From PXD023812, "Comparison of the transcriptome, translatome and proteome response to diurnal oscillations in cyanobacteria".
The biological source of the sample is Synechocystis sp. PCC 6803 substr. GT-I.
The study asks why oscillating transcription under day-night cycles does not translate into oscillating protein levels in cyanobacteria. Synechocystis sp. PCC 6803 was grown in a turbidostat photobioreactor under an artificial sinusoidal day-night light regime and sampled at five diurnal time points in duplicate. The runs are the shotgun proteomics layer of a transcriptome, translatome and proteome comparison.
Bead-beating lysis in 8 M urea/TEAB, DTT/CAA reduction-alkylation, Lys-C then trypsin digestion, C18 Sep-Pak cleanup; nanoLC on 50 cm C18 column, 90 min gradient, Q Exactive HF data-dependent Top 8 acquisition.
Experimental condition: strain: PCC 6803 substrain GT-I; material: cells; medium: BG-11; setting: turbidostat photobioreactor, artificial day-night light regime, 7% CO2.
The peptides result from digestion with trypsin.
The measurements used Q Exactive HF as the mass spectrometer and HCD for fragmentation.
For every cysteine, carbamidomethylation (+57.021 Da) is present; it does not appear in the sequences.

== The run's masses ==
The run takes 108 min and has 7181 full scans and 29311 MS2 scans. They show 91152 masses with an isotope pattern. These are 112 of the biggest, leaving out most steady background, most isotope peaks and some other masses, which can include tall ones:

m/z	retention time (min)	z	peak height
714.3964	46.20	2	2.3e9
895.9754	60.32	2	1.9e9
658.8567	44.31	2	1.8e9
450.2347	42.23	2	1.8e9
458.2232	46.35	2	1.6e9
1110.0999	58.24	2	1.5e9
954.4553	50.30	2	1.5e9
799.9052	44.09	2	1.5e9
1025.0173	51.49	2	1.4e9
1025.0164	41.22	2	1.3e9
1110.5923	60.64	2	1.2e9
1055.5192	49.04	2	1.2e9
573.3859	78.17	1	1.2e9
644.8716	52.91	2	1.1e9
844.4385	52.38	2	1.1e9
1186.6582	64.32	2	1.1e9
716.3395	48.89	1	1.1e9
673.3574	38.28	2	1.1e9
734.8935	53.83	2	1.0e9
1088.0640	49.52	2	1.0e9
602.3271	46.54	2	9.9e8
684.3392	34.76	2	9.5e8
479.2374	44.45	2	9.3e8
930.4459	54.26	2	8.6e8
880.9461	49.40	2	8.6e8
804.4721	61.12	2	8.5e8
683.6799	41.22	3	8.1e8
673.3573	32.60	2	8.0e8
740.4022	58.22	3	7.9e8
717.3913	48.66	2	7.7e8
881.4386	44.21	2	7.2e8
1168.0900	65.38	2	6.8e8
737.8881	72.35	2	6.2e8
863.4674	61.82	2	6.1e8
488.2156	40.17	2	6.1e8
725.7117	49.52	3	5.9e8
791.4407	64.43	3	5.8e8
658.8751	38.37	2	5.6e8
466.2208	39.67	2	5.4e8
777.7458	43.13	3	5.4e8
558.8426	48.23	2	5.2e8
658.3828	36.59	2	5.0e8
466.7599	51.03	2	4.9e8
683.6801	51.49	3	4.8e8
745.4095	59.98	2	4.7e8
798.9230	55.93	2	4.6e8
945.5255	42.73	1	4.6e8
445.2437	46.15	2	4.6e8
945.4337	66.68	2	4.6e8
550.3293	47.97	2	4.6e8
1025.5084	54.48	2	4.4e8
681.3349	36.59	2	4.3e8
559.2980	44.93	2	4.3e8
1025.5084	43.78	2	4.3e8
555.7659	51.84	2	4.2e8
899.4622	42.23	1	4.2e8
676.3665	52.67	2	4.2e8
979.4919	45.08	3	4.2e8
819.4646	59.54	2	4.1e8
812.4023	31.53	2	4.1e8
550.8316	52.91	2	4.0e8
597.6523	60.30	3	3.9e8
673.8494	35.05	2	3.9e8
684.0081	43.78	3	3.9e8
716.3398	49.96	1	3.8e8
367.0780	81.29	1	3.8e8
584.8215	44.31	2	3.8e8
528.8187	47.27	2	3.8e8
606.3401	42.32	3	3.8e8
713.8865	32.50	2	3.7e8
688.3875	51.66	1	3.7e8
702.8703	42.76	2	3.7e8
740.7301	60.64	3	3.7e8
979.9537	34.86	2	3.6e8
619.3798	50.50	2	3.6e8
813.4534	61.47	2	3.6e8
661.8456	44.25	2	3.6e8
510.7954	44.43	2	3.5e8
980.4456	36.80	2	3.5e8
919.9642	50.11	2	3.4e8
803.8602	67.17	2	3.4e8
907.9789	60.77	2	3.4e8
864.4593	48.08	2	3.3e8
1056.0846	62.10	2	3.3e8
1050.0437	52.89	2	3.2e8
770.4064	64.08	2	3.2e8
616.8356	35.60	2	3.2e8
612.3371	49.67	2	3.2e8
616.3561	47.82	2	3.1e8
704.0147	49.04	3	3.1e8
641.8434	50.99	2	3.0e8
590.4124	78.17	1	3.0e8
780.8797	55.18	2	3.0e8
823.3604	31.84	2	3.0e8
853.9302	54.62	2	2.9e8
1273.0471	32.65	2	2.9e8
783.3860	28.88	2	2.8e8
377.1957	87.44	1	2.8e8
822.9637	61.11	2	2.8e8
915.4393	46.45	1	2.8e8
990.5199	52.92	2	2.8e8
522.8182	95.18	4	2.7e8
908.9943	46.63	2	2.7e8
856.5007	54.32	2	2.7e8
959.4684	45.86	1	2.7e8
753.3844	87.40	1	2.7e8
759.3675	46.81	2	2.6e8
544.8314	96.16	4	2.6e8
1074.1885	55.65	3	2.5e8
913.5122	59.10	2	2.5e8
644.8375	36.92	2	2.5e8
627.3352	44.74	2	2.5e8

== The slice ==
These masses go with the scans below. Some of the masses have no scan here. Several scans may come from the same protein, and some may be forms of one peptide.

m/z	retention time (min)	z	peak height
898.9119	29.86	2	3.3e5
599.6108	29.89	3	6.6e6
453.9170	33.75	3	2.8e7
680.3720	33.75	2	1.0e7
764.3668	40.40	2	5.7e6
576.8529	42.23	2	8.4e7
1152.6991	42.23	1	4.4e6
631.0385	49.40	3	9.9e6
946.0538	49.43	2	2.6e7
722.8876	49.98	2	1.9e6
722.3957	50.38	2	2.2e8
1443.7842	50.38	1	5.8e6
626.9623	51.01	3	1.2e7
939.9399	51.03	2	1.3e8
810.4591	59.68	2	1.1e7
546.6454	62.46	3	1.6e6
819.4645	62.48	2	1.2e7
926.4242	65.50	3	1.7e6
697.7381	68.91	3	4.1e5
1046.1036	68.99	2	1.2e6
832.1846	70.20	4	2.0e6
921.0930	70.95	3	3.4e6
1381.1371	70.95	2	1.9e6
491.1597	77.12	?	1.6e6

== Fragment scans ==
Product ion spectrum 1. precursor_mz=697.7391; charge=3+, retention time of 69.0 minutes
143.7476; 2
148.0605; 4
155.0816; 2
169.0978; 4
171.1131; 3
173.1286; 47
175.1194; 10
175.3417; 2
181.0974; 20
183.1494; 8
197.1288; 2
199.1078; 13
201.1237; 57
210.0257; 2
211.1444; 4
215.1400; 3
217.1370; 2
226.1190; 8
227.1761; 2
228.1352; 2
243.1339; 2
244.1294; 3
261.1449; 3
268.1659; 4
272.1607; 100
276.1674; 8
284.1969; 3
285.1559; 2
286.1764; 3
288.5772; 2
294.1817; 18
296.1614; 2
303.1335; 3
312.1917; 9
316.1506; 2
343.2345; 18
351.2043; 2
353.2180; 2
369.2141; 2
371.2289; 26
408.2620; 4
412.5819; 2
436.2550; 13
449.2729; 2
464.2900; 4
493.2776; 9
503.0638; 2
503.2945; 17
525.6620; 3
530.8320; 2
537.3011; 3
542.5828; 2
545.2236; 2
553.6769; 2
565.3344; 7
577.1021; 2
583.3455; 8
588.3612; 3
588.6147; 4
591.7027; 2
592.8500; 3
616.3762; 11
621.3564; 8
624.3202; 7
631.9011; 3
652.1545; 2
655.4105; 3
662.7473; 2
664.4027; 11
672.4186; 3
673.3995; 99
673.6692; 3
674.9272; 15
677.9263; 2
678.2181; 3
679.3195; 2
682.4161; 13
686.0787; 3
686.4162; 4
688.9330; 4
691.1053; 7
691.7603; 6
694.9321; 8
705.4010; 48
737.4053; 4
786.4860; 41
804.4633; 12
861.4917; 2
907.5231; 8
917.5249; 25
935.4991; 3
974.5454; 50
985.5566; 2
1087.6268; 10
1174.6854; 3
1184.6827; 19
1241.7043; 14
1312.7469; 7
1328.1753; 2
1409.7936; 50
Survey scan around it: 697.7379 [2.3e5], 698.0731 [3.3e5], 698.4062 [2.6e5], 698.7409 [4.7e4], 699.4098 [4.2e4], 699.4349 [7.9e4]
Assignments: y1+ (175.1194), y2+ (276.1674), y4+ (503.2945), y5+ (616.3762), y6+ (673.3995), y7+ (786.4860), y8+ (917.5249), y9+ (974.5454), y10+ (1087.6268), y11+ (1184.6827), y11++ (592.8500), y12+ (1241.7043), y12++ (621.3564), y13+ (1312.7469), y14+ (1409.7936), y14++ (705.4010), b2+ (201.1237), b3+ (272.1607), b4+ (371.2289), b7+ (682.4161), b10+ (907.5231), b13+ (1174.6854), b4-H2O+ (353.2180), b7-H2O+ (664.4027), a2+ (173.1286), a4+ (343.2345), GP internal (155.0816), PA internal (169.0978), VA internal (171.1131), PT-H2O internal (181.0974), IP-CO internal (183.1494), VP internal (197.1288), PT internal (199.1078), IP internal (211.1444), TI internal (215.1400), PAG internal (226.1190), IN internal (228.1352), AVP internal (268.1659), LGI internal (284.1969), GIN internal (285.1559), PTI-H2O internal (294.1817), PTI internal (312.1917), AVPT internal (369.2141), PAGPL internal (436.2550), PAGPLG internal (493.2776), PTIPAG internal (537.3011)
Top hit: TVAVPTIPAGPLGMLGINITR (confidence 0.99)

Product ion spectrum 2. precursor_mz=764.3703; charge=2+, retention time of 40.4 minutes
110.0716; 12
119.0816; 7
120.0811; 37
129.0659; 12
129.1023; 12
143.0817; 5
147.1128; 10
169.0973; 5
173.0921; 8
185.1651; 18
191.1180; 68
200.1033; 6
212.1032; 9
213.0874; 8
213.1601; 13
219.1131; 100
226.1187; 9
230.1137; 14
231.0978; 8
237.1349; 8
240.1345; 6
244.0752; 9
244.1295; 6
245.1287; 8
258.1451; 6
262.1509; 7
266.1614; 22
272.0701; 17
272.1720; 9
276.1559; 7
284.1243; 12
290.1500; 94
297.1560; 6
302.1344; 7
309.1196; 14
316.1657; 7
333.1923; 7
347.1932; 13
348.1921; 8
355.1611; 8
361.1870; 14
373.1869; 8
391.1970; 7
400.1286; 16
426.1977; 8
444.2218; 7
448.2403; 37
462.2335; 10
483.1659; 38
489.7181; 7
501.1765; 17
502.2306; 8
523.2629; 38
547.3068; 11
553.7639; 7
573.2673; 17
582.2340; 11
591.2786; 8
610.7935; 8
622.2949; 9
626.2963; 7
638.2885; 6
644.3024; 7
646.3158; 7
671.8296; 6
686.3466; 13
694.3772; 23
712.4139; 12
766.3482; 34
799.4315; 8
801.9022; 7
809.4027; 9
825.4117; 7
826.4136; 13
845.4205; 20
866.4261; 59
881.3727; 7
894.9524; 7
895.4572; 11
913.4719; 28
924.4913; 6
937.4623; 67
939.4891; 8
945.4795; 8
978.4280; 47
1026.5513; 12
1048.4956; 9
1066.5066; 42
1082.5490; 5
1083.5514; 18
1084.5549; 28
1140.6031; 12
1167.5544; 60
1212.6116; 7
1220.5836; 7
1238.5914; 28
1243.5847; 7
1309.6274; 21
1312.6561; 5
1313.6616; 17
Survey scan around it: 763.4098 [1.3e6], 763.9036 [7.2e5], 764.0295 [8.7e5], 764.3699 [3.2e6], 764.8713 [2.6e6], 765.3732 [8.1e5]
Assignments: y1+ (147.1128), y2+ (276.1559), y3+ (347.1932), y4+ (448.2403), y5+ (547.3068), y6+ (694.3772), y7+ (809.4027), y8+ (866.4261), y9+ (937.4623), y10+ (1066.5066), y11+ (1167.5544), y12+ (1238.5914), y13+ (1309.6274), b2+ (219.1131), b3+ (290.1500), b4+ (361.1870), b5+ (462.2335), b6+ (591.2786), y1-H2O+ (129.1023), y2-H2O+ (258.1451), y10-H2O+ (1048.4956), y12-H2O+ (1220.5836), y12-H2O++ (610.7935), y13-H2O++ (646.3158), b5-H2O+ (444.2218), b6-H2O+ (573.2673), b7-H2O+ (644.3024), a2+ (191.1180), a4+ (333.1923), AG internal (129.0659), AA internal (143.0817), AT internal (173.0921), TE-H2O internal (213.0874), AAT-H2O internal (226.1187), TE internal (231.0978), AAT internal (244.1295), ATE-H2O internal (284.1243), ATE internal (302.1344), FVT internal (348.1921), FAAT internal (391.1970), imm(F) (120.0811)
Top hit: AFAATEAGDFVTAEK (confidence 0.99)

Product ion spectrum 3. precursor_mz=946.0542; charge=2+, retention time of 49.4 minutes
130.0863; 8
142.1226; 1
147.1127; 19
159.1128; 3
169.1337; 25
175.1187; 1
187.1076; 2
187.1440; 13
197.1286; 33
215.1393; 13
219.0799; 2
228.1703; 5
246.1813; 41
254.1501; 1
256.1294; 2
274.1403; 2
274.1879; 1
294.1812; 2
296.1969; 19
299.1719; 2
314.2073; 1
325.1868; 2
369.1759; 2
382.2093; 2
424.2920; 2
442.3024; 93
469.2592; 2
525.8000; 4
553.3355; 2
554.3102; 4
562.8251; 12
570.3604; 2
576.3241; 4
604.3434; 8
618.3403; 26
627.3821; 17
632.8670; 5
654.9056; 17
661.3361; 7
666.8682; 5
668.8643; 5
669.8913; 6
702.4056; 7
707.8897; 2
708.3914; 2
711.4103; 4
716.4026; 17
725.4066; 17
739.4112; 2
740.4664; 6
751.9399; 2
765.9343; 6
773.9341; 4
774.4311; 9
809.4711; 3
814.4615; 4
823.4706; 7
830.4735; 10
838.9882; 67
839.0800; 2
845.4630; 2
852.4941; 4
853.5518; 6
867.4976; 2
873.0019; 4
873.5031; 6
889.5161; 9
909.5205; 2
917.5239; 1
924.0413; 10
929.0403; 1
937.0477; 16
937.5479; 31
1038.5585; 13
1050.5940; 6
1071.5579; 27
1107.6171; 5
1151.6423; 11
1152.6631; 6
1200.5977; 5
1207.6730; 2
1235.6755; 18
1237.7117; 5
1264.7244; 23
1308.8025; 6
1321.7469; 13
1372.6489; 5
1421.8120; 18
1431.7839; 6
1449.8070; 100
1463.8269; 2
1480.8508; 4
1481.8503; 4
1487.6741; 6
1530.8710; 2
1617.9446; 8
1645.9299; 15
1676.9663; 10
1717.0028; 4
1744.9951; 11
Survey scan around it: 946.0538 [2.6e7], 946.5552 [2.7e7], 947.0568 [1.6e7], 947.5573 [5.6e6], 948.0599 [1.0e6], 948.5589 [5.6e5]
Assignments: y1+ (147.1127), y2+ (246.1813), y4+ (442.3024), y5+ (570.3604), y6+ (627.3821), y7+ (740.4664), y8+ (853.5518), y12+ (1308.8025), y12++ (654.9056), y14+ (1480.8508), y16+ (1676.9663), y16++ (838.9882), y17++ (889.5161), b2+ (215.1393), b7+ (739.4112), b8+ (852.4941), b9+ (909.5205), b10+ (1038.5585), b11+ (1151.6423), b11++ (576.3241), b12+ (1264.7244), b12++ (632.8670), b13+ (1321.7469), b14+ (1449.8070), b14++ (725.4066), b15++ (773.9341), b16+ (1645.9299), b16++ (823.4706), b17+ (1744.9951), b17++ (873.0019), y1-NH3+ (130.0863), y2-H2O+ (228.1703), y4-H2O+ (424.2920), y5-NH3+ (553.3355), y14-NH3+ (1463.8269), y16-NH3++ (830.4735), b2-H2O+ (197.1286), b3-H2O+ (294.1812), b14-H2O+ (1431.7839), b14-H2O++ (716.4026), b16-H2O++ (814.4615), a2+ (187.1440), a7+ (711.4103), a14+ (1421.8120), a17+ (1717.0028), precursor-H2O++ (937.0477), precursor-NH3++ (937.5479), PVG internal (254.1501), PVV internal (296.1969), LGQ internal (299.1719), QPV internal (325.1868), PVGD internal (369.1759), GQPV internal (382.2093), b17++ isotope (873.5031), y14+ isotope (1481.8503)
Top hit: LTPVGDRLGELLGQPVVK (confidence 0.99)

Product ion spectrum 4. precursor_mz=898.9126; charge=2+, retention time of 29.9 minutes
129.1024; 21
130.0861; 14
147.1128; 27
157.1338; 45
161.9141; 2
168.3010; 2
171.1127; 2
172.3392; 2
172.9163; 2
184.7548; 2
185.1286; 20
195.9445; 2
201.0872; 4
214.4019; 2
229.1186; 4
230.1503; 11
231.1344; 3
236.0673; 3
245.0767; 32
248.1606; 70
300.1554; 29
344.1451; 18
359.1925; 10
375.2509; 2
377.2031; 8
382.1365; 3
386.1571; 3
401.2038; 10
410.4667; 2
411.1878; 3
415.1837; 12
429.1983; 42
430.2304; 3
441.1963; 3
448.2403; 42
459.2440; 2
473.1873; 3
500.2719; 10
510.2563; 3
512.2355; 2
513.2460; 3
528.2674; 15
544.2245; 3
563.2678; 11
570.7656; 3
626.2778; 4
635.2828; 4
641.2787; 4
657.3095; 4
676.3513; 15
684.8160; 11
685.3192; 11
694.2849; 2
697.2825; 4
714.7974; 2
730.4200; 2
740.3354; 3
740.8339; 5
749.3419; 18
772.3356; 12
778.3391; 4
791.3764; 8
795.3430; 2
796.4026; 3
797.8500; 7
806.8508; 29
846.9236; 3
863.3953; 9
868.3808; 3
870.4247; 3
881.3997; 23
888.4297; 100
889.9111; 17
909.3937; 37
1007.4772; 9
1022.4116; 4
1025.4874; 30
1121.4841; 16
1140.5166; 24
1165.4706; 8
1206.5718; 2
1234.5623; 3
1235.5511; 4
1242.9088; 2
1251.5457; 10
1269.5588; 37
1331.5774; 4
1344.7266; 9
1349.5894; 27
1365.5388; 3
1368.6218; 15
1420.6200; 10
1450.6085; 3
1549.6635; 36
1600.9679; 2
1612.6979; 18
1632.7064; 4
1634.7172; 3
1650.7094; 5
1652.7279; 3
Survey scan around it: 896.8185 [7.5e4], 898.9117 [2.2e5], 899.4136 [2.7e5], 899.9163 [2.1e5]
Assignments: y1+ (147.1128), y2+ (248.1606), y3+ (377.2031), y4+ (448.2403), y5+ (563.2678), y6+ (676.3513), y7+ (791.3764), y8+ (888.4297), y9+ (1025.4874), y9++ (513.2460), y10+ (1140.5166), y10++ (570.7656), y11+ (1269.5588), y11++ (635.2828), y12+ (1368.6218), y12++ (684.8160), y13++ (749.3419), y14+ (1612.6979), y14++ (806.8508), y15++ (863.3953), b2+ (185.1286), b3+ (300.1554), b4+ (429.1983), b5+ (528.2674), b6+ (657.3095), b7+ (772.3356), b8+ (909.3937), b10+ (1121.4841), b11+ (1234.5623), b12+ (1349.5894), b13+ (1420.6200), b14+ (1549.6635), b15+ (1650.7094), y1-H2O+ (129.1024), y1-NH3+ (130.0861), y2-H2O+ (230.1503), y2-NH3+ (231.1344), y3-H2O+ (359.1925), y4-H2O+ (430.2304), y8-H2O+ (870.4247), y9-H2O+ (1007.4772), y11-H2O+ (1251.5457), y11-H2O++ (626.2778), y13-H2O++ (740.3354), y14-H2O++ (797.8500), b4-H2O+ (411.1878), b5-H2O+ (510.2563), b12-H2O+ (1331.5774), b15-H2O+ (1632.7064), a2+ (157.1338), a4+ (401.2038), a5+ (500.2719), a8+ (881.3997), a11+ (1206.5718), precursor-H2O++ (889.9111), AE internal (201.0872), ID internal (229.1186), DE internal (245.0767), DEV internal (344.1451), EDH internal (382.1365), DLDA internal (415.1837), PDLD internal (441.1963), DEVE internal (473.1873), PDLDA internal (512.2355), PDLDAE internal (641.2787), y12++ isotope (685.3192)
Top hit: AIDEVEDHPDLDAETK (confidence 0.99)

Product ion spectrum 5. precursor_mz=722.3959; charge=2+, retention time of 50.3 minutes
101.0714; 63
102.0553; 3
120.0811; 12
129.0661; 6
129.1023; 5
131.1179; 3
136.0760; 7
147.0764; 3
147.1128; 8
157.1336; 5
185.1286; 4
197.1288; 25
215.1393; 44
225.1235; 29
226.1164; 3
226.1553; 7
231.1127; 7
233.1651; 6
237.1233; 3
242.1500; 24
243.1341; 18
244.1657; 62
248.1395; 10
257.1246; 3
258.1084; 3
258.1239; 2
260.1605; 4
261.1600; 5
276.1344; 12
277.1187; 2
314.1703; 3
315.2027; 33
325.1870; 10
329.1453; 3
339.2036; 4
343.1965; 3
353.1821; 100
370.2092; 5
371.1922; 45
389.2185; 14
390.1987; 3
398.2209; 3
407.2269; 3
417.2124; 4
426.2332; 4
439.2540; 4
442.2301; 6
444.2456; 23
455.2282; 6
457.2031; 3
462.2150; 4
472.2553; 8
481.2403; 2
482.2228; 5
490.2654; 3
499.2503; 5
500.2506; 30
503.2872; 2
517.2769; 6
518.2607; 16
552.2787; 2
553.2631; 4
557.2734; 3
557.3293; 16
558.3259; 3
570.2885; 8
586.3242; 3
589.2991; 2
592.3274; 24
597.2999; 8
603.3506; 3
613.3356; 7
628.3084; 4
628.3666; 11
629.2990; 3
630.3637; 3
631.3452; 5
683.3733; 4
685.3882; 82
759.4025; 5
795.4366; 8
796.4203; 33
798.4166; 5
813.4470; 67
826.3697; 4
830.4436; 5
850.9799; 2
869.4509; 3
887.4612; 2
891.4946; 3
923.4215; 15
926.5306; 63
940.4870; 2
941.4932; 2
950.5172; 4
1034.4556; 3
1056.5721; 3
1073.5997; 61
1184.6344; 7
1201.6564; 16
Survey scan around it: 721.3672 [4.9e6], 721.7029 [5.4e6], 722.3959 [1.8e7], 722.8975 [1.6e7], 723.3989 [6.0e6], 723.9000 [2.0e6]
Assignments: y1+ (147.1128), y2+ (244.1657), y3+ (315.2027), y4+ (444.2456), y5+ (557.3293), y6+ (628.3666), y7+ (685.3882), y7++ (343.1965), y8+ (813.4470), y8++ (407.2269), y9+ (926.5306), y10+ (1073.5997), y11+ (1201.6564), b2+ (243.1341), b3+ (371.1922), b4+ (518.2607), b5+ (631.3452), b6+ (759.4025), b8+ (887.4612), y1-H2O+ (129.1023), y2-H2O+ (226.1553), y4-H2O+ (426.2332), y8-H2O+ (795.4366), y8-NH3+ (796.4203), y8-H2O++ (398.2209), y10-NH3+ (1056.5721), y11-NH3+ (1184.6344), y11-H2O++ (592.3274), b2-H2O+ (225.1235), b3-H2O+ (353.1821), b4-H2O+ (500.2506), b5-H2O+ (613.3356), b7-H2O+ (798.4166), b8-H2O+ (869.4509), a1+ (102.0553), a2+ (215.1393), a4+ (490.2654), a5+ (603.3506), GA internal (129.0661), AI-CO internal (157.1336), AI internal (185.1286), FL-CO internal (233.1651), LQ internal (242.1500), QF-CO internal (248.1395), QGA internal (257.1246), FL internal (261.1600), QF internal (276.1344), AIE internal (314.1703), LQGA internal (370.2092), LQF internal (389.2185), QFLQ internal (517.2769), imm(Q) (101.0714), imm(F) (120.0811)
Top hit: ELQFLQGAIEAPK (confidence 0.99)

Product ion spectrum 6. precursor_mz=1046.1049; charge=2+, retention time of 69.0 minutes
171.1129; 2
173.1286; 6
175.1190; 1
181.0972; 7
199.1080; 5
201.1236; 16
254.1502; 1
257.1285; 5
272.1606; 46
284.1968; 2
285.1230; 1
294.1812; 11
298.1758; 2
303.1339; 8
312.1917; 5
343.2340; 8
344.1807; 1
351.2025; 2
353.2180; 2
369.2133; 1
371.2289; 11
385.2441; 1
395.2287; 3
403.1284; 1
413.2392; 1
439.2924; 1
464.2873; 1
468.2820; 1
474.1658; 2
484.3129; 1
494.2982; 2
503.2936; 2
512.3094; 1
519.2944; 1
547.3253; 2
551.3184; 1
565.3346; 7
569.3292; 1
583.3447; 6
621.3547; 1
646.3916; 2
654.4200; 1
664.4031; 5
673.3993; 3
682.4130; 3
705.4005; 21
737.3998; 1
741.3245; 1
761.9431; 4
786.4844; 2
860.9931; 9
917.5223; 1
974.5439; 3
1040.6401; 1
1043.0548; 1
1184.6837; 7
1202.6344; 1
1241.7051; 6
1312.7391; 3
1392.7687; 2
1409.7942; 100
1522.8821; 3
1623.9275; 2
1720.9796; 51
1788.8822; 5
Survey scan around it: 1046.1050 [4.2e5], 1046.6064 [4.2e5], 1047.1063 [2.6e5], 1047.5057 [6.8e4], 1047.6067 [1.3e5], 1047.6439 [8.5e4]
Same neutral mass as scan 1, at another charge and at about the same time. Recurring here: that scan's y8+, y9+, y11+, y12+, y12++, y13+, y14+ and y14++.
Assignments: y1+ (175.1190), y4+ (503.2936), y6+ (673.3993), y7+ (786.4844), y8+ (917.5223), y9+ (974.5439), y11+ (1184.6837), y12+ (1241.7051), y12++ (621.3547), y13+ (1312.7391), y14+ (1409.7942), y14++ (705.4005), y15+ (1522.8821), y15++ (761.9431), y16+ (1623.9275), y17+ (1720.9796), y17++ (860.9931), b2+ (201.1236), b3+ (272.1606), b4+ (371.2289), b5+ (468.2820), b6+ (569.3292), b7+ (682.4130), y14-NH3+ (1392.7687), b3-H2O+ (254.1502), b4-H2O+ (353.2180), b6-H2O+ (551.3184), b7-H2O+ (664.4031), a2+ (173.1286), a4+ (343.2340), a7+ (654.4200), VA internal (171.1129), PT-H2O internal (181.0972), PT internal (199.1080), LGI internal (284.1968), PTI-H2O internal (294.1812), VPT internal (298.1758), PTI internal (312.1917), AVPT internal (369.2133)
Top hit: TVAVPTIPAGPLGMLGINITR (confidence 0.99)

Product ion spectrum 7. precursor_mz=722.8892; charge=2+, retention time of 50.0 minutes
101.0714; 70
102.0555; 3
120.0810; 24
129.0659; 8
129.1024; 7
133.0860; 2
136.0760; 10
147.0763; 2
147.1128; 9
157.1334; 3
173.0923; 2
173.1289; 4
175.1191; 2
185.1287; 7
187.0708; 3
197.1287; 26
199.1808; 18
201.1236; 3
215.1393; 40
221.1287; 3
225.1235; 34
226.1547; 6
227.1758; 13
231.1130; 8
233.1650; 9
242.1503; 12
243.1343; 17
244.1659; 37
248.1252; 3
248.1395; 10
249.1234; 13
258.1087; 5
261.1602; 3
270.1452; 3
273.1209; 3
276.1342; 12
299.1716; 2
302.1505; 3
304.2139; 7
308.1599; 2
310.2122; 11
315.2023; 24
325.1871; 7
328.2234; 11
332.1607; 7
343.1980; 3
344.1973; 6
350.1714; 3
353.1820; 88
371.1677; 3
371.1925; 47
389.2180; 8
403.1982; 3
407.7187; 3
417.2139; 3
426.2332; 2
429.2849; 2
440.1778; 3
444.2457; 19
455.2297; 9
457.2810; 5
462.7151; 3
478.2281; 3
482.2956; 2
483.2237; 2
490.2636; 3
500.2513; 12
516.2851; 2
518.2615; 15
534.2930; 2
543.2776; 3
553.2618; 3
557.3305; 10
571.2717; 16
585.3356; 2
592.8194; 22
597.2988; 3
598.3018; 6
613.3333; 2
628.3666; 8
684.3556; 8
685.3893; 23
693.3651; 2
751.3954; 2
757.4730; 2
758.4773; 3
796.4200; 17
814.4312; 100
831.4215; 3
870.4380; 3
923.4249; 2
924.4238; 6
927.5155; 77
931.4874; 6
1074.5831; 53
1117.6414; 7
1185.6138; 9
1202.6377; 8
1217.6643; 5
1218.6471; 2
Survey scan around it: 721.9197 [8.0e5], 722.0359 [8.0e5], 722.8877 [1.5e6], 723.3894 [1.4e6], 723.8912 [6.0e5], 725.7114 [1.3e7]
Relative to scan 5, the neutral mass is about 0.99 Da heavier. The peaks in common include that scan's y1+, y2+, y3+, y4+, y5+, y6+, y7+ and y7++. Shifted by that mass, divided by the ion's charge: scan 5's y8+ to 814.4312, y8++ to 407.7187, y9+ to 927.5155, y10+ to 1074.5831, y11+ to 1202.6377.
Assignments: y1+ (147.1128), y2+ (244.1659), y3+ (315.2023), y4+ (444.2457), y5+ (557.3305), y6+ (628.3666), y7+ (685.3893), y7++ (343.1980), y8+ (814.4312), y8++ (407.7187), y9+ (927.5155), y10+ (1074.5831), y11+ (1202.6377), b2+ (243.1343), b3+ (371.1925), b4+ (518.2615), y1-H2O+ (129.1024), y2-H2O+ (226.1547), y4-H2O+ (426.2332), y8-H2O+ (796.4200), y11-NH3+ (1185.6138), y11-H2O++ (592.8194), b2-H2O+ (225.1235), b3-H2O+ (353.1820), b4-H2O+ (500.2513), b5-H2O+ (613.3333), b8-H2O+ (870.4380), a1+ (102.0555), a2+ (215.1393), a4+ (490.2636), GA internal (129.0659), AI-CO internal (157.1334), AI internal (185.1287), Q[Deamidated]G internal (187.0708), FL-CO internal (233.1650), LQ internal (242.1503), QF-CO internal (248.1395), Q[Deamidated]GA internal (258.1087), FL internal (261.1602), QF internal (276.1342), LQF internal (389.2180), imm(Q) (101.0714), imm(F) (120.0810)
Top hit: ELQFLQ[Deamidated]GAIEAPK (confidence 0.99)

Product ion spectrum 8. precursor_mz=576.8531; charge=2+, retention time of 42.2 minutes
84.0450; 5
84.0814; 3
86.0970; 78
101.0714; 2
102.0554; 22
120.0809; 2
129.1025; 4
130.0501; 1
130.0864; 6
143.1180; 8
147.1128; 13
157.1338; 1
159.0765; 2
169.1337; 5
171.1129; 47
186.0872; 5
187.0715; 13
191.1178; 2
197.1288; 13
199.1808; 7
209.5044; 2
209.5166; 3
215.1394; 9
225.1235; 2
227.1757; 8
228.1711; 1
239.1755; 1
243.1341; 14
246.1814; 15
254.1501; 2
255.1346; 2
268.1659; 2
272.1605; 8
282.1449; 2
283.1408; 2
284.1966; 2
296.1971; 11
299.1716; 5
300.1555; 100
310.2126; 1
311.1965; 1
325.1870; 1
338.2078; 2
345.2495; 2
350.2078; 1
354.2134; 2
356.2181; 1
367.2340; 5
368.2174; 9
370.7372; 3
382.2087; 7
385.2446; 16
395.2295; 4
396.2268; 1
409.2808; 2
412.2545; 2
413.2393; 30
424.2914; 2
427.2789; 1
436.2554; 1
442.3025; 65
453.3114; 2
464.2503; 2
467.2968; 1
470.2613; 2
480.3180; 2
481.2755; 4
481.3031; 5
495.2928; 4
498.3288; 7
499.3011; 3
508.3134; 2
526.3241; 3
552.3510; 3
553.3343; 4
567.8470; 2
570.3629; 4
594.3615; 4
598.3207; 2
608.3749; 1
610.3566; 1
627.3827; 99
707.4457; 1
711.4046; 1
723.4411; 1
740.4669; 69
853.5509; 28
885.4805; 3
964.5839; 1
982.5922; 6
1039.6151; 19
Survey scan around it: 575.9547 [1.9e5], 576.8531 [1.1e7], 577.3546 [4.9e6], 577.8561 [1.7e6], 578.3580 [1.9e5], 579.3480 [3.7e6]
Relative to scan 3, the neutral mass is about 738.40 Da lighter. Recurring here: that scan's y1+, y2+, y4+, y5+, y6+, y7+ and y8+. Moved by the same mass: that scan's b9+ to 171.1129 (b2+ here), b10+ to 300.1555 (b3+ here), b11+ to 413.2393 (b4+ here), b12+ to 526.3241 (b5+ here), b14+ to 711.4046 (b7+ here).
Assignments: y1+ (147.1128), y2+ (246.1814), y3+ (345.2495), y4+ (442.3025), y5+ (570.3629), y6+ (627.3827), y7+ (740.4669), y7++ (370.7372), y8+ (853.5509), y8++ (427.2789), y9+ (982.5922), y10+ (1039.6151), b2+ (171.1129), b3+ (300.1555), b4+ (413.2393), b5+ (526.3241), b7+ (711.4046), y1-H2O+ (129.1025), y1-NH3+ (130.0864), y2-H2O+ (228.1711), y4-H2O+ (424.2914), y5-NH3+ (553.3343), y6-NH3+ (610.3566), y7-NH3+ (723.4411), y9-H2O+ (964.5839), b3-H2O+ (282.1449), b4-H2O+ (395.2295), b5-H2O+ (508.3134), a2+ (143.1180), a3+ (272.1605), a4+ (385.2446), a5+ (498.3288), precursor-H2O++ (567.8470), GE-CO internal (159.0765), PV-CO internal (169.1337), GQ internal (186.0872), GE internal (187.0715), PV internal (197.1288), LL-CO internal (199.1808), EL-CO internal (215.1394), EL-H2O internal (225.1235), LL internal (227.1757), EL internal (243.1341), GQP internal (283.1408), LLG internal (284.1966), PVV internal (296.1971), LGQ internal (299.1716), QPV internal (325.1870), ELL-H2O internal (338.2078), ELL internal (356.2181), GQPV internal (382.2087), LGQP internal (396.2268), LLGQ internal (412.2545), imm(E-H2O) (84.0450), imm(K-NH3) (84.0814), imm(L/I) (86.0970), imm(Q) (101.0714), imm(E) (102.0554)
Top hit: LGELLGQPVVK (confidence 0.99)

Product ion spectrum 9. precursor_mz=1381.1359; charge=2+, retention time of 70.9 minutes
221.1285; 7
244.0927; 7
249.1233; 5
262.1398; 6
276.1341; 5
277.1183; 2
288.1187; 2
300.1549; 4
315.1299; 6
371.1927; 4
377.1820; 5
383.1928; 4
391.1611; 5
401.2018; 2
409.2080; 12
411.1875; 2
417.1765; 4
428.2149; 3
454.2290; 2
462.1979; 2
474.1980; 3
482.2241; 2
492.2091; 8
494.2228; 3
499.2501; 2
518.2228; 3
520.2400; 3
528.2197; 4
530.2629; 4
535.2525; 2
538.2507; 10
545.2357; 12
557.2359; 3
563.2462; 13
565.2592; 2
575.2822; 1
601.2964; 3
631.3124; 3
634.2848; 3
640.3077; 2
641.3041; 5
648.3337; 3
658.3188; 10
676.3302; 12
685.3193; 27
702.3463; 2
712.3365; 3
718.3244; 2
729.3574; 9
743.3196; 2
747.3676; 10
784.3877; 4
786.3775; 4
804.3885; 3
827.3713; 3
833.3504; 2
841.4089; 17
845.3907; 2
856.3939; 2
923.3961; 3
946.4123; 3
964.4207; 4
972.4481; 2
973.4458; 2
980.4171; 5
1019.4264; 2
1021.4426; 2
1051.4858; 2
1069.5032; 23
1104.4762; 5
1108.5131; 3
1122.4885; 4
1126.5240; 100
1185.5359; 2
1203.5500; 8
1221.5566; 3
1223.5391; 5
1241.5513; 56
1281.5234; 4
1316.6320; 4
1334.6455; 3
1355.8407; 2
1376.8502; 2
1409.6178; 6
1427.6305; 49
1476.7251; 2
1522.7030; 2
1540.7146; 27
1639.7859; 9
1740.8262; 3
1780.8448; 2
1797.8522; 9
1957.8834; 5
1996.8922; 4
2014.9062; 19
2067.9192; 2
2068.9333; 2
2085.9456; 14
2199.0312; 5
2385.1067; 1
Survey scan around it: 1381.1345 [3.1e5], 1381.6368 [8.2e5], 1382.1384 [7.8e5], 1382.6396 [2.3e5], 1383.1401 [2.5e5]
Assignments: y2+ (262.1398), y3+ (409.2080), y4+ (538.2507), y5+ (685.3193), y6+ (784.3877), y7+ (841.4089), y8+ (972.4481), y9+ (1069.5032), y10+ (1126.5240), y11+ (1241.5513), y12+ (1427.6305), y13+ (1540.7146), y14+ (1639.7859), y15+ (1740.8262), y16+ (1797.8522), y17+ (1957.8834), y18+ (2014.9062), y19+ (2085.9456), y20+ (2199.0312), y22+ (2385.1067), b2+ (249.1233), b3+ (377.1820), b4+ (492.2091), b5+ (563.2462), b6+ (676.3302), b7+ (747.3676), b8+ (804.3885), b9+ (964.4207), b10+ (1021.4426), b11+ (1122.4885), b12+ (1221.5566), b13+ (1334.6455), y4-H2O+ (520.2400), y9-H2O+ (1051.4858), y10-H2O+ (1108.5131), y11-H2O+ (1223.5391), y12-H2O+ (1409.6178), y13-H2O+ (1522.7030), y18-H2O+ (1996.8922), y19-H2O+ (2067.9192), b4-H2O+ (474.1980), b5-H2O+ (545.2357), b6-H2O+ (658.3188), b7-H2O+ (729.3574), b8-H2O+ (786.3775), b9-H2O+ (946.4123), b11-H2O+ (1104.4762), b12-H2O+ (1203.5500), b13-H2O+ (1316.6320), a2+ (221.1285), a5+ (535.2525), a6+ (648.3337), QD internal (244.0927), FQ internal (276.1341), FE internal (277.1183), DAL internal (300.1549), QDA internal (315.1299), DALA internal (371.1927), FQD internal (391.1611), QDAL internal (428.2149), FQDA internal (462.1979), y19-H2O+ isotope (2068.9333)
Top hit: TFQDALAGCGTVIWN[Deamidated]GPMGVFEFDK (confidence 0.99)

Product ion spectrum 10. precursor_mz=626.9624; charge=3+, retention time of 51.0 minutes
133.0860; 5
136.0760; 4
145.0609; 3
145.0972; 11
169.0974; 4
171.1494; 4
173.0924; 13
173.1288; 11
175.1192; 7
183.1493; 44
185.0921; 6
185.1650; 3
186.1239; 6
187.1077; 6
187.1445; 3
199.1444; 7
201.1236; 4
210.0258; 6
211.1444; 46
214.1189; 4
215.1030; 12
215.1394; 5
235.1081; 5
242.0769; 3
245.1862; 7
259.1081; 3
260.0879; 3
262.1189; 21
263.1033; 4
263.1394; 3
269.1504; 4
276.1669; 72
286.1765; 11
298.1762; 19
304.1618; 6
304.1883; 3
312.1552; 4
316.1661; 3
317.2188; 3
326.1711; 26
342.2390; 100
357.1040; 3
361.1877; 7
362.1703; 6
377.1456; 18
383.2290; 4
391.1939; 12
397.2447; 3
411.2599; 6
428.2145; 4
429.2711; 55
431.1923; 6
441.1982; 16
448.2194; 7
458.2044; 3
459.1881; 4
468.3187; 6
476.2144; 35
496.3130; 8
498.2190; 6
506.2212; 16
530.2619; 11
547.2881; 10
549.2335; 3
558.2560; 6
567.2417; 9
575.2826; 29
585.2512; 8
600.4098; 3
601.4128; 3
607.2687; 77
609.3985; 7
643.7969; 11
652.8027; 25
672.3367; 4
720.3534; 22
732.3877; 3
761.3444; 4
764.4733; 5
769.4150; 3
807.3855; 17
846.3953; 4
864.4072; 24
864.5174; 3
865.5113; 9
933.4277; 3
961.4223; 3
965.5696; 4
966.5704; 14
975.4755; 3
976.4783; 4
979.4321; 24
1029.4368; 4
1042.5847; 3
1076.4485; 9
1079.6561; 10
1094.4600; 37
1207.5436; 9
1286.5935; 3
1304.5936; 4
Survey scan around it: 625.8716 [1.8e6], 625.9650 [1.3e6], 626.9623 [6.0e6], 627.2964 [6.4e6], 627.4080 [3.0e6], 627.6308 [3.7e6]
Assignments: y1+ (175.1192), y2+ (276.1669), y3+ (391.1939), y4+ (506.2212), y5+ (607.2687), y6+ (720.3534), y7+ (807.3855), y8+ (864.4072), y9+ (979.4321), y10+ (1094.4600), y11+ (1207.5436), y12+ (1304.5936), y12++ (652.8027), b2+ (215.1030), b3+ (362.1703), b4+ (476.2144), b5+ (575.2826), b6+ (672.3367), y8-H2O+ (846.3953), y9-H2O+ (961.4223), y10-H2O+ (1076.4485), y12-H2O+ (1286.5935), y12-H2O++ (643.7969), b4-H2O+ (458.2044), b4-NH3+ (459.1881), b5-NH3+ (558.2560), a2+ (187.1077), a4+ (448.2194), a5+ (547.2881), GS internal (145.0609), SI-CO internal (173.1288), PL-CO internal (183.1493), NV-CO internal (186.1239), IT-CO internal (187.1445), SI internal (201.1236), PL internal (211.1444), NV internal (214.1189), IT internal (215.1394), DF-CO internal (235.1081), N[Deamidated]GS-H2O internal (242.0769), N[Deamidated]GS internal (260.0879), FN internal (262.1189), DF internal (263.1033), PLD internal (326.1711), FNV internal (361.1877), DFN internal (377.1456), PLDN[Deamidated] internal (441.1982), PLDN[Deamidated]G internal (498.2190), PLDN[Deamidated]GS internal (585.2512)
Top hit: VDFNVPLDN[Deamidated]GSITDDTR (confidence 0.99)

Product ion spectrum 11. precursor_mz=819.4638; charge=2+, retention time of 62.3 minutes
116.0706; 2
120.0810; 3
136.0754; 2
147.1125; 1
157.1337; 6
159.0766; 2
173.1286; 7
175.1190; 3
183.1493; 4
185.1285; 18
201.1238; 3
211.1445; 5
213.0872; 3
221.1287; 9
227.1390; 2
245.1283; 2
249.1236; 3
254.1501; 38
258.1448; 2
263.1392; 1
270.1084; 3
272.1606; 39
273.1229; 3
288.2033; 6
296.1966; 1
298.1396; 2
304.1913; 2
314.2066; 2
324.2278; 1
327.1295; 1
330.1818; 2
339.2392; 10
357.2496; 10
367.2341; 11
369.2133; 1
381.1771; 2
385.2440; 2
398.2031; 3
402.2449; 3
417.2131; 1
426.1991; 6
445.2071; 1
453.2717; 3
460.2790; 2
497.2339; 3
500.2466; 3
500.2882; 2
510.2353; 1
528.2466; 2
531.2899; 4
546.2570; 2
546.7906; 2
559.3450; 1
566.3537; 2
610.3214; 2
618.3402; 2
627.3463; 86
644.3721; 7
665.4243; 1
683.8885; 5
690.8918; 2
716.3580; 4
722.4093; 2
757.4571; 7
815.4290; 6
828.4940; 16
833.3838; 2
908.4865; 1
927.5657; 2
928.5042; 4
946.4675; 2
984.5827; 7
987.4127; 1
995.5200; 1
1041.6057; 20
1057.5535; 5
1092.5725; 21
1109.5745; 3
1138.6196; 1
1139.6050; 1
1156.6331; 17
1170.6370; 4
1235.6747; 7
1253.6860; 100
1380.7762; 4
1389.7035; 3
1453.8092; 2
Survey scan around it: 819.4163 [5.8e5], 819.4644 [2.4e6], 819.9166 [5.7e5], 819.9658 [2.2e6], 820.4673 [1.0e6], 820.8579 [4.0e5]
Assignments: y1+ (175.1190), y2+ (288.2033), y3+ (402.2449), y4+ (531.2899), y5+ (644.3721), y6+ (757.4571), y7+ (828.4940), y8+ (927.5657), y9+ (984.5827), y10+ (1041.6057), y11+ (1156.6331), y12+ (1253.6860), y12++ (627.3463), y13++ (683.8885), y14+ (1453.8092), b2+ (185.1285), b3+ (272.1606), b4+ (385.2440), y11-H2O+ (1138.6196), y11-NH3+ (1139.6050), y12-H2O+ (1235.6747), y12-H2O++ (618.3402), b3-H2O+ (254.1501), b4-H2O+ (367.2341), a2+ (157.1337), a4+ (357.2496), AS internal (159.0766), SL-CO internal (173.1286), LP-CO internal (183.1493), SL internal (201.1238), LP internal (211.1445), PN[Deamidated] internal (213.0872), PN[Deamidated]G internal (270.1084), PN[Deamidated]GG internal (327.1295), ASLP internal (369.2133), PN[Deamidated]GGV internal (426.1991), PN[Deamidated]GGVA internal (497.2339)
Top hit: IASLPN[Deamidated]GGVALLENLR (confidence 0.99)

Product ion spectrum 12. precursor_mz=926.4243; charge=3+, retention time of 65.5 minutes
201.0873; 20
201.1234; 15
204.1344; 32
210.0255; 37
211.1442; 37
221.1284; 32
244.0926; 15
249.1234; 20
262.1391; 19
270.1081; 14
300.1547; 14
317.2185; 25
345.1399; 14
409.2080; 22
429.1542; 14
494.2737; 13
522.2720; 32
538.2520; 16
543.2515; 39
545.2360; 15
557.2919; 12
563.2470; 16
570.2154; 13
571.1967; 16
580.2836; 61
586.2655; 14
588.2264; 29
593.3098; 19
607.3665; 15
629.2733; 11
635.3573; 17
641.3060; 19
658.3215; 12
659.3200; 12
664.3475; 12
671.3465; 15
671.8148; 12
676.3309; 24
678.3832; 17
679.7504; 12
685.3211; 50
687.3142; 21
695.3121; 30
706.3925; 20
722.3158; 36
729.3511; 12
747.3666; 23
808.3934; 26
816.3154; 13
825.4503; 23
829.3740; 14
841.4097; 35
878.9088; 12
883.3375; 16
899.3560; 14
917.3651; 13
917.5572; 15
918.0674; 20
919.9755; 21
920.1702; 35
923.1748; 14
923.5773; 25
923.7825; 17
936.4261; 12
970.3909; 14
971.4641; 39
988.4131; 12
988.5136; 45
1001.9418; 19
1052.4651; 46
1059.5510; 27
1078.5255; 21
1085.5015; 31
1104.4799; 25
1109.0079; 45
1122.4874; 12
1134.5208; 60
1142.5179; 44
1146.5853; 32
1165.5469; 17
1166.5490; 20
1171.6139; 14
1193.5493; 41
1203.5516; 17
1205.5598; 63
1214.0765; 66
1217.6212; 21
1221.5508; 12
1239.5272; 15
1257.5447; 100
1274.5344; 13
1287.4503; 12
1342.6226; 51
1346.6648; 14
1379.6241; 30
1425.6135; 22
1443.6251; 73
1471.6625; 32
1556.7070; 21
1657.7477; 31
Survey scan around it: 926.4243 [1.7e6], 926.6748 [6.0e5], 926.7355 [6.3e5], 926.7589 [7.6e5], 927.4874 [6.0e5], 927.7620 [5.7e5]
Against scan 9, this peptide measures about 15.99 Da heavier. The peaks in common include scan 9's b7+, b11+, b12+, y2+, y3+, y4+, y5+ and y7+. Moved by the same mass: scan 9's y9+ to 1085.5015, y10+ to 1142.5179, y11+ to 1257.5447, y12+ to 1443.6251, y13+ to 1556.7070.
Assignments: y2+ (262.1391), y3+ (409.2080), y4+ (538.2520), y5+ (685.3211), y7+ (841.4097), y9+ (1085.5015), y9++ (543.2515), y10+ (1142.5179), y11+ (1257.5447), y11++ (629.2733), y12+ (1443.6251), y12++ (722.3158), y13+ (1556.7070), y15++ (878.9088), b2+ (249.1234), b5+ (563.2470), b6+ (676.3309), b7+ (747.3666), b11+ (1122.4874), b12+ (1221.5508), y10-CH4SO+ (1078.5255), y11-CH4SO+ (1193.5493), y11-H2O+ (1239.5272), y12-CH4SO+ (1379.6241), y12-H2O+ (1425.6135), y21-H2O++ (1134.5208), b5-H2O+ (545.2360), b6-H2O+ (658.3215), b7-H2O+ (729.3511), b11-H2O+ (1104.4799), b12-H2O+ (1203.5516), a2+ (221.1284), N[Deamidated]GP internal (270.1081), DAL internal (300.1547)
Top hit: TFQDALAGCGTVIWN[Deamidated]GPM[Oxidation]GVFEFDK (confidence 0.99)

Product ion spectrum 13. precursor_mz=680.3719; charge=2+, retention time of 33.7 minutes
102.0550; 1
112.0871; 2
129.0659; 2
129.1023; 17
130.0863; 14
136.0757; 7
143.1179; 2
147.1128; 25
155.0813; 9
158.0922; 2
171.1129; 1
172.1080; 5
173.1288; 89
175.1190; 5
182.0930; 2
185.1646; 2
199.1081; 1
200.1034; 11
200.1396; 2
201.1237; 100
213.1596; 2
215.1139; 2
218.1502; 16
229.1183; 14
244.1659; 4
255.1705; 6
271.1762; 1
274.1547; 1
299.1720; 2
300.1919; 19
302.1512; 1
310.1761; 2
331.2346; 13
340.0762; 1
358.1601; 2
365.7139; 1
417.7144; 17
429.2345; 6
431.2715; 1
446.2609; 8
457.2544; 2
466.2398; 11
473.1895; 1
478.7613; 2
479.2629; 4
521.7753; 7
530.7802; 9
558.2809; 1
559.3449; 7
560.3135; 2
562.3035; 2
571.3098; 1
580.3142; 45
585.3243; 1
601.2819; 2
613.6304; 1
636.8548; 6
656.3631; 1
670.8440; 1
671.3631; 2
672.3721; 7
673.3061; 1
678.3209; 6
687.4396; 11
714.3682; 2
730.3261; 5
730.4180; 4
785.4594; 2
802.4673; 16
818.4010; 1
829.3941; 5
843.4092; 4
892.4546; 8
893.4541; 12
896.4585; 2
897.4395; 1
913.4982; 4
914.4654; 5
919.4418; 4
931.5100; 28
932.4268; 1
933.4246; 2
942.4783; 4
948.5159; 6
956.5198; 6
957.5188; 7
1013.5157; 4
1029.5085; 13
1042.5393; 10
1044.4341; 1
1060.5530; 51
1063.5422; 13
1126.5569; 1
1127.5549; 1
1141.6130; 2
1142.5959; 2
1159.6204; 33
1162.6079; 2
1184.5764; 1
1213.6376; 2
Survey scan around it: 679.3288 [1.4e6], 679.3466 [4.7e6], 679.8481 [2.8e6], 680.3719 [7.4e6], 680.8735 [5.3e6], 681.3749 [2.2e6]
Assignments: y1+ (147.1128), y2+ (218.1502), y3+ (331.2346), y4+ (446.2609), y5+ (559.3449), y6+ (687.4396), y7+ (802.4673), y8+ (931.5100), y9+ (1060.5530), y9++ (530.7802), y10+ (1159.6204), y10++ (580.3142), y11++ (636.8548), b2+ (201.1237), b3+ (300.1919), b4+ (429.2345), b5+ (558.2809), b6+ (673.3061), b9+ (1029.5085), b10+ (1142.5959), b11+ (1213.6376), y1-H2O+ (129.1023), y1-NH3+ (130.0863), y2-H2O+ (200.1396), y8-H2O+ (913.4982), y8-H2O++ (457.2544), y9-H2O+ (1042.5393), y9-H2O++ (521.7753), y10-H2O+ (1141.6130), y10-H2O++ (571.3098), a2+ (173.1288), precursor-H2O++ (671.3631), LV-CO internal (185.1646), LV internal (213.1596), VE internal (229.1183), VEE internal (358.1601), VEED internal (473.1895), imm(E) (102.0550)
Top hit: SLVEEDKLDLAK (confidence 0.99)

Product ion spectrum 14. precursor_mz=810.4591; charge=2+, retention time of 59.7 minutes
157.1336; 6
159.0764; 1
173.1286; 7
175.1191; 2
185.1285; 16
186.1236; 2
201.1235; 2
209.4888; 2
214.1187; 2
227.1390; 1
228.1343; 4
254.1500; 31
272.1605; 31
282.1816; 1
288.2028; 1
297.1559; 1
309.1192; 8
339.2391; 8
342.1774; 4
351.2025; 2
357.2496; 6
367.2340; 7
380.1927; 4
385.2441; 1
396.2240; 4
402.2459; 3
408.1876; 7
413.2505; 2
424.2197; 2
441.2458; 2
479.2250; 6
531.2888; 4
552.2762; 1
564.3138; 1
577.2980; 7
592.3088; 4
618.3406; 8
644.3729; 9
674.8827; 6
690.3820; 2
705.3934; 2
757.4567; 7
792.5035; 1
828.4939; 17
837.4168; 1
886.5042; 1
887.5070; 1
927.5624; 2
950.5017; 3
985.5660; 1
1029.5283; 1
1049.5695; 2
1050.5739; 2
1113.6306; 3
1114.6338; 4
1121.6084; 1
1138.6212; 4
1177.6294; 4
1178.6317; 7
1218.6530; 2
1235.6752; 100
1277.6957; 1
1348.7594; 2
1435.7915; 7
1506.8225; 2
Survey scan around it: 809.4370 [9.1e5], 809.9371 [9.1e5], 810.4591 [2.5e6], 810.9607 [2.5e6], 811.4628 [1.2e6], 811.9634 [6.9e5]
Relative to scan 11, this peptide measures about 18.01 Da lighter. The peaks in common include that scan's y1+, y2+, y3+, y4+, y5+, y6+, y7+ and y8+. Shifted by that mass, divided by the ion's charge: scan 11's y11+ to 1138.6212, y12+ to 1235.6752, y12++ to 618.3406, y13++ to 674.8827, y14+ to 1435.7915.
Assignments: y1+ (175.1191), y2+ (288.2028), y3+ (402.2459), y4+ (531.2888), y5+ (644.3729), y6+ (757.4567), y7+ (828.4939), y8+ (927.5624), y11+ (1138.6212), y12+ (1235.6752), y12++ (618.3406), y13+ (1348.7594), y13++ (674.8827), y14+ (1435.7915), y15+ (1506.8225), b2+ (185.1285), b3+ (272.1605), b4+ (385.2441), b3-H2O+ (254.1500), b4-H2O+ (367.2340), a2+ (157.1336), a4+ (357.2496), AS internal (159.0764), SL-CO internal (173.1286), SL internal (201.1235), GGV internal (214.1187), NL internal (228.1343), PN[Ammonia-loss]GG internal (309.1192), PN[Ammonia-loss]GGV internal (408.1876), PN[Ammonia-loss]GGVA internal (479.2250)
Top hit: IASLPN[Ammonia-loss]GGVALLENLR (confidence 0.70)

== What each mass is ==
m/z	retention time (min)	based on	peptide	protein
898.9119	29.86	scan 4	AIDEVEDHPDLDAETK	Sll0513 protein (Q55474)
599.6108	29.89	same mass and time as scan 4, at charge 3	AIDEVEDHPDLDAETK	Sll0513 protein (Q55474)
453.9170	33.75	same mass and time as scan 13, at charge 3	SLVEEDKLDLAK	pgk
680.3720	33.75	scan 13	SLVEEDKLDLAK	pgk
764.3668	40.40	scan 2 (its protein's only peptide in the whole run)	AFAATEAGDFVTAEK	Sll0886 protein (Q55362) (rests on one peptide)
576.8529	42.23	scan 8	LGELLGQPVVK	pgk
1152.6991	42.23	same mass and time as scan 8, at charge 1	LGELLGQPVVK	pgk
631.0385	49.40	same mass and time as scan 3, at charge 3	LTPVGDRLGELLGQPVVK	pgk
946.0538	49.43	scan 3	LTPVGDRLGELLGQPVVK	pgk
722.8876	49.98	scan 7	ELQFLQ[Deamidated]GAIEAPK	pgk
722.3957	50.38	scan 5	ELQFLQGAIEAPK	pgk
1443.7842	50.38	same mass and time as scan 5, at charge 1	ELQFLQGAIEAPK	pgk
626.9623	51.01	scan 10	VDFNVPLDN[Deamidated]GSITDDTR	pgk
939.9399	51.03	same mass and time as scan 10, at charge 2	VDFNVPLDN[Deamidated]GSITDDTR	pgk
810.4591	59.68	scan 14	IASLPN[Ammonia-loss]GGVALLENLR (uncertain)	pgk, if the peptide is right
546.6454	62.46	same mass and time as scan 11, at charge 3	IASLPN[Deamidated]GGVALLENLR	pgk
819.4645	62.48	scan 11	IASLPN[Deamidated]GGVALLENLR	pgk
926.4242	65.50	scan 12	TFQDALAGCGTVIWN[Deamidated]GPM[Oxidation]GVFEFDK	pgk
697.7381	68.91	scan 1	TVAVPTIPAGPLGMLGINITR	Sll0756 protein (Q55623)
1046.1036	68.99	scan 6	TVAVPTIPAGPLGMLGINITR	Sll0756 protein (Q55623)
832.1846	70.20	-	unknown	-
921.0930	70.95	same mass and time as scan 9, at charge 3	TFQDALAGCGTVIWN[Deamidated]GPMGVFEFDK	pgk
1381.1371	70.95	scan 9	TFQDALAGCGTVIWN[Deamidated]GPMGVFEFDK	pgk
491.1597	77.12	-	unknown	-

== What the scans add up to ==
- Scans 3, 5, 7, 8, 9, 10, 11, 12 and 13: 7 peptides of Phosphoglycerate kinase (pgk, P74421). These scans cover residues 24-40, 77-94, 107-122, 179-191, 241-252 and 307-331 of its 401 residues. Scan 14 may belong here too.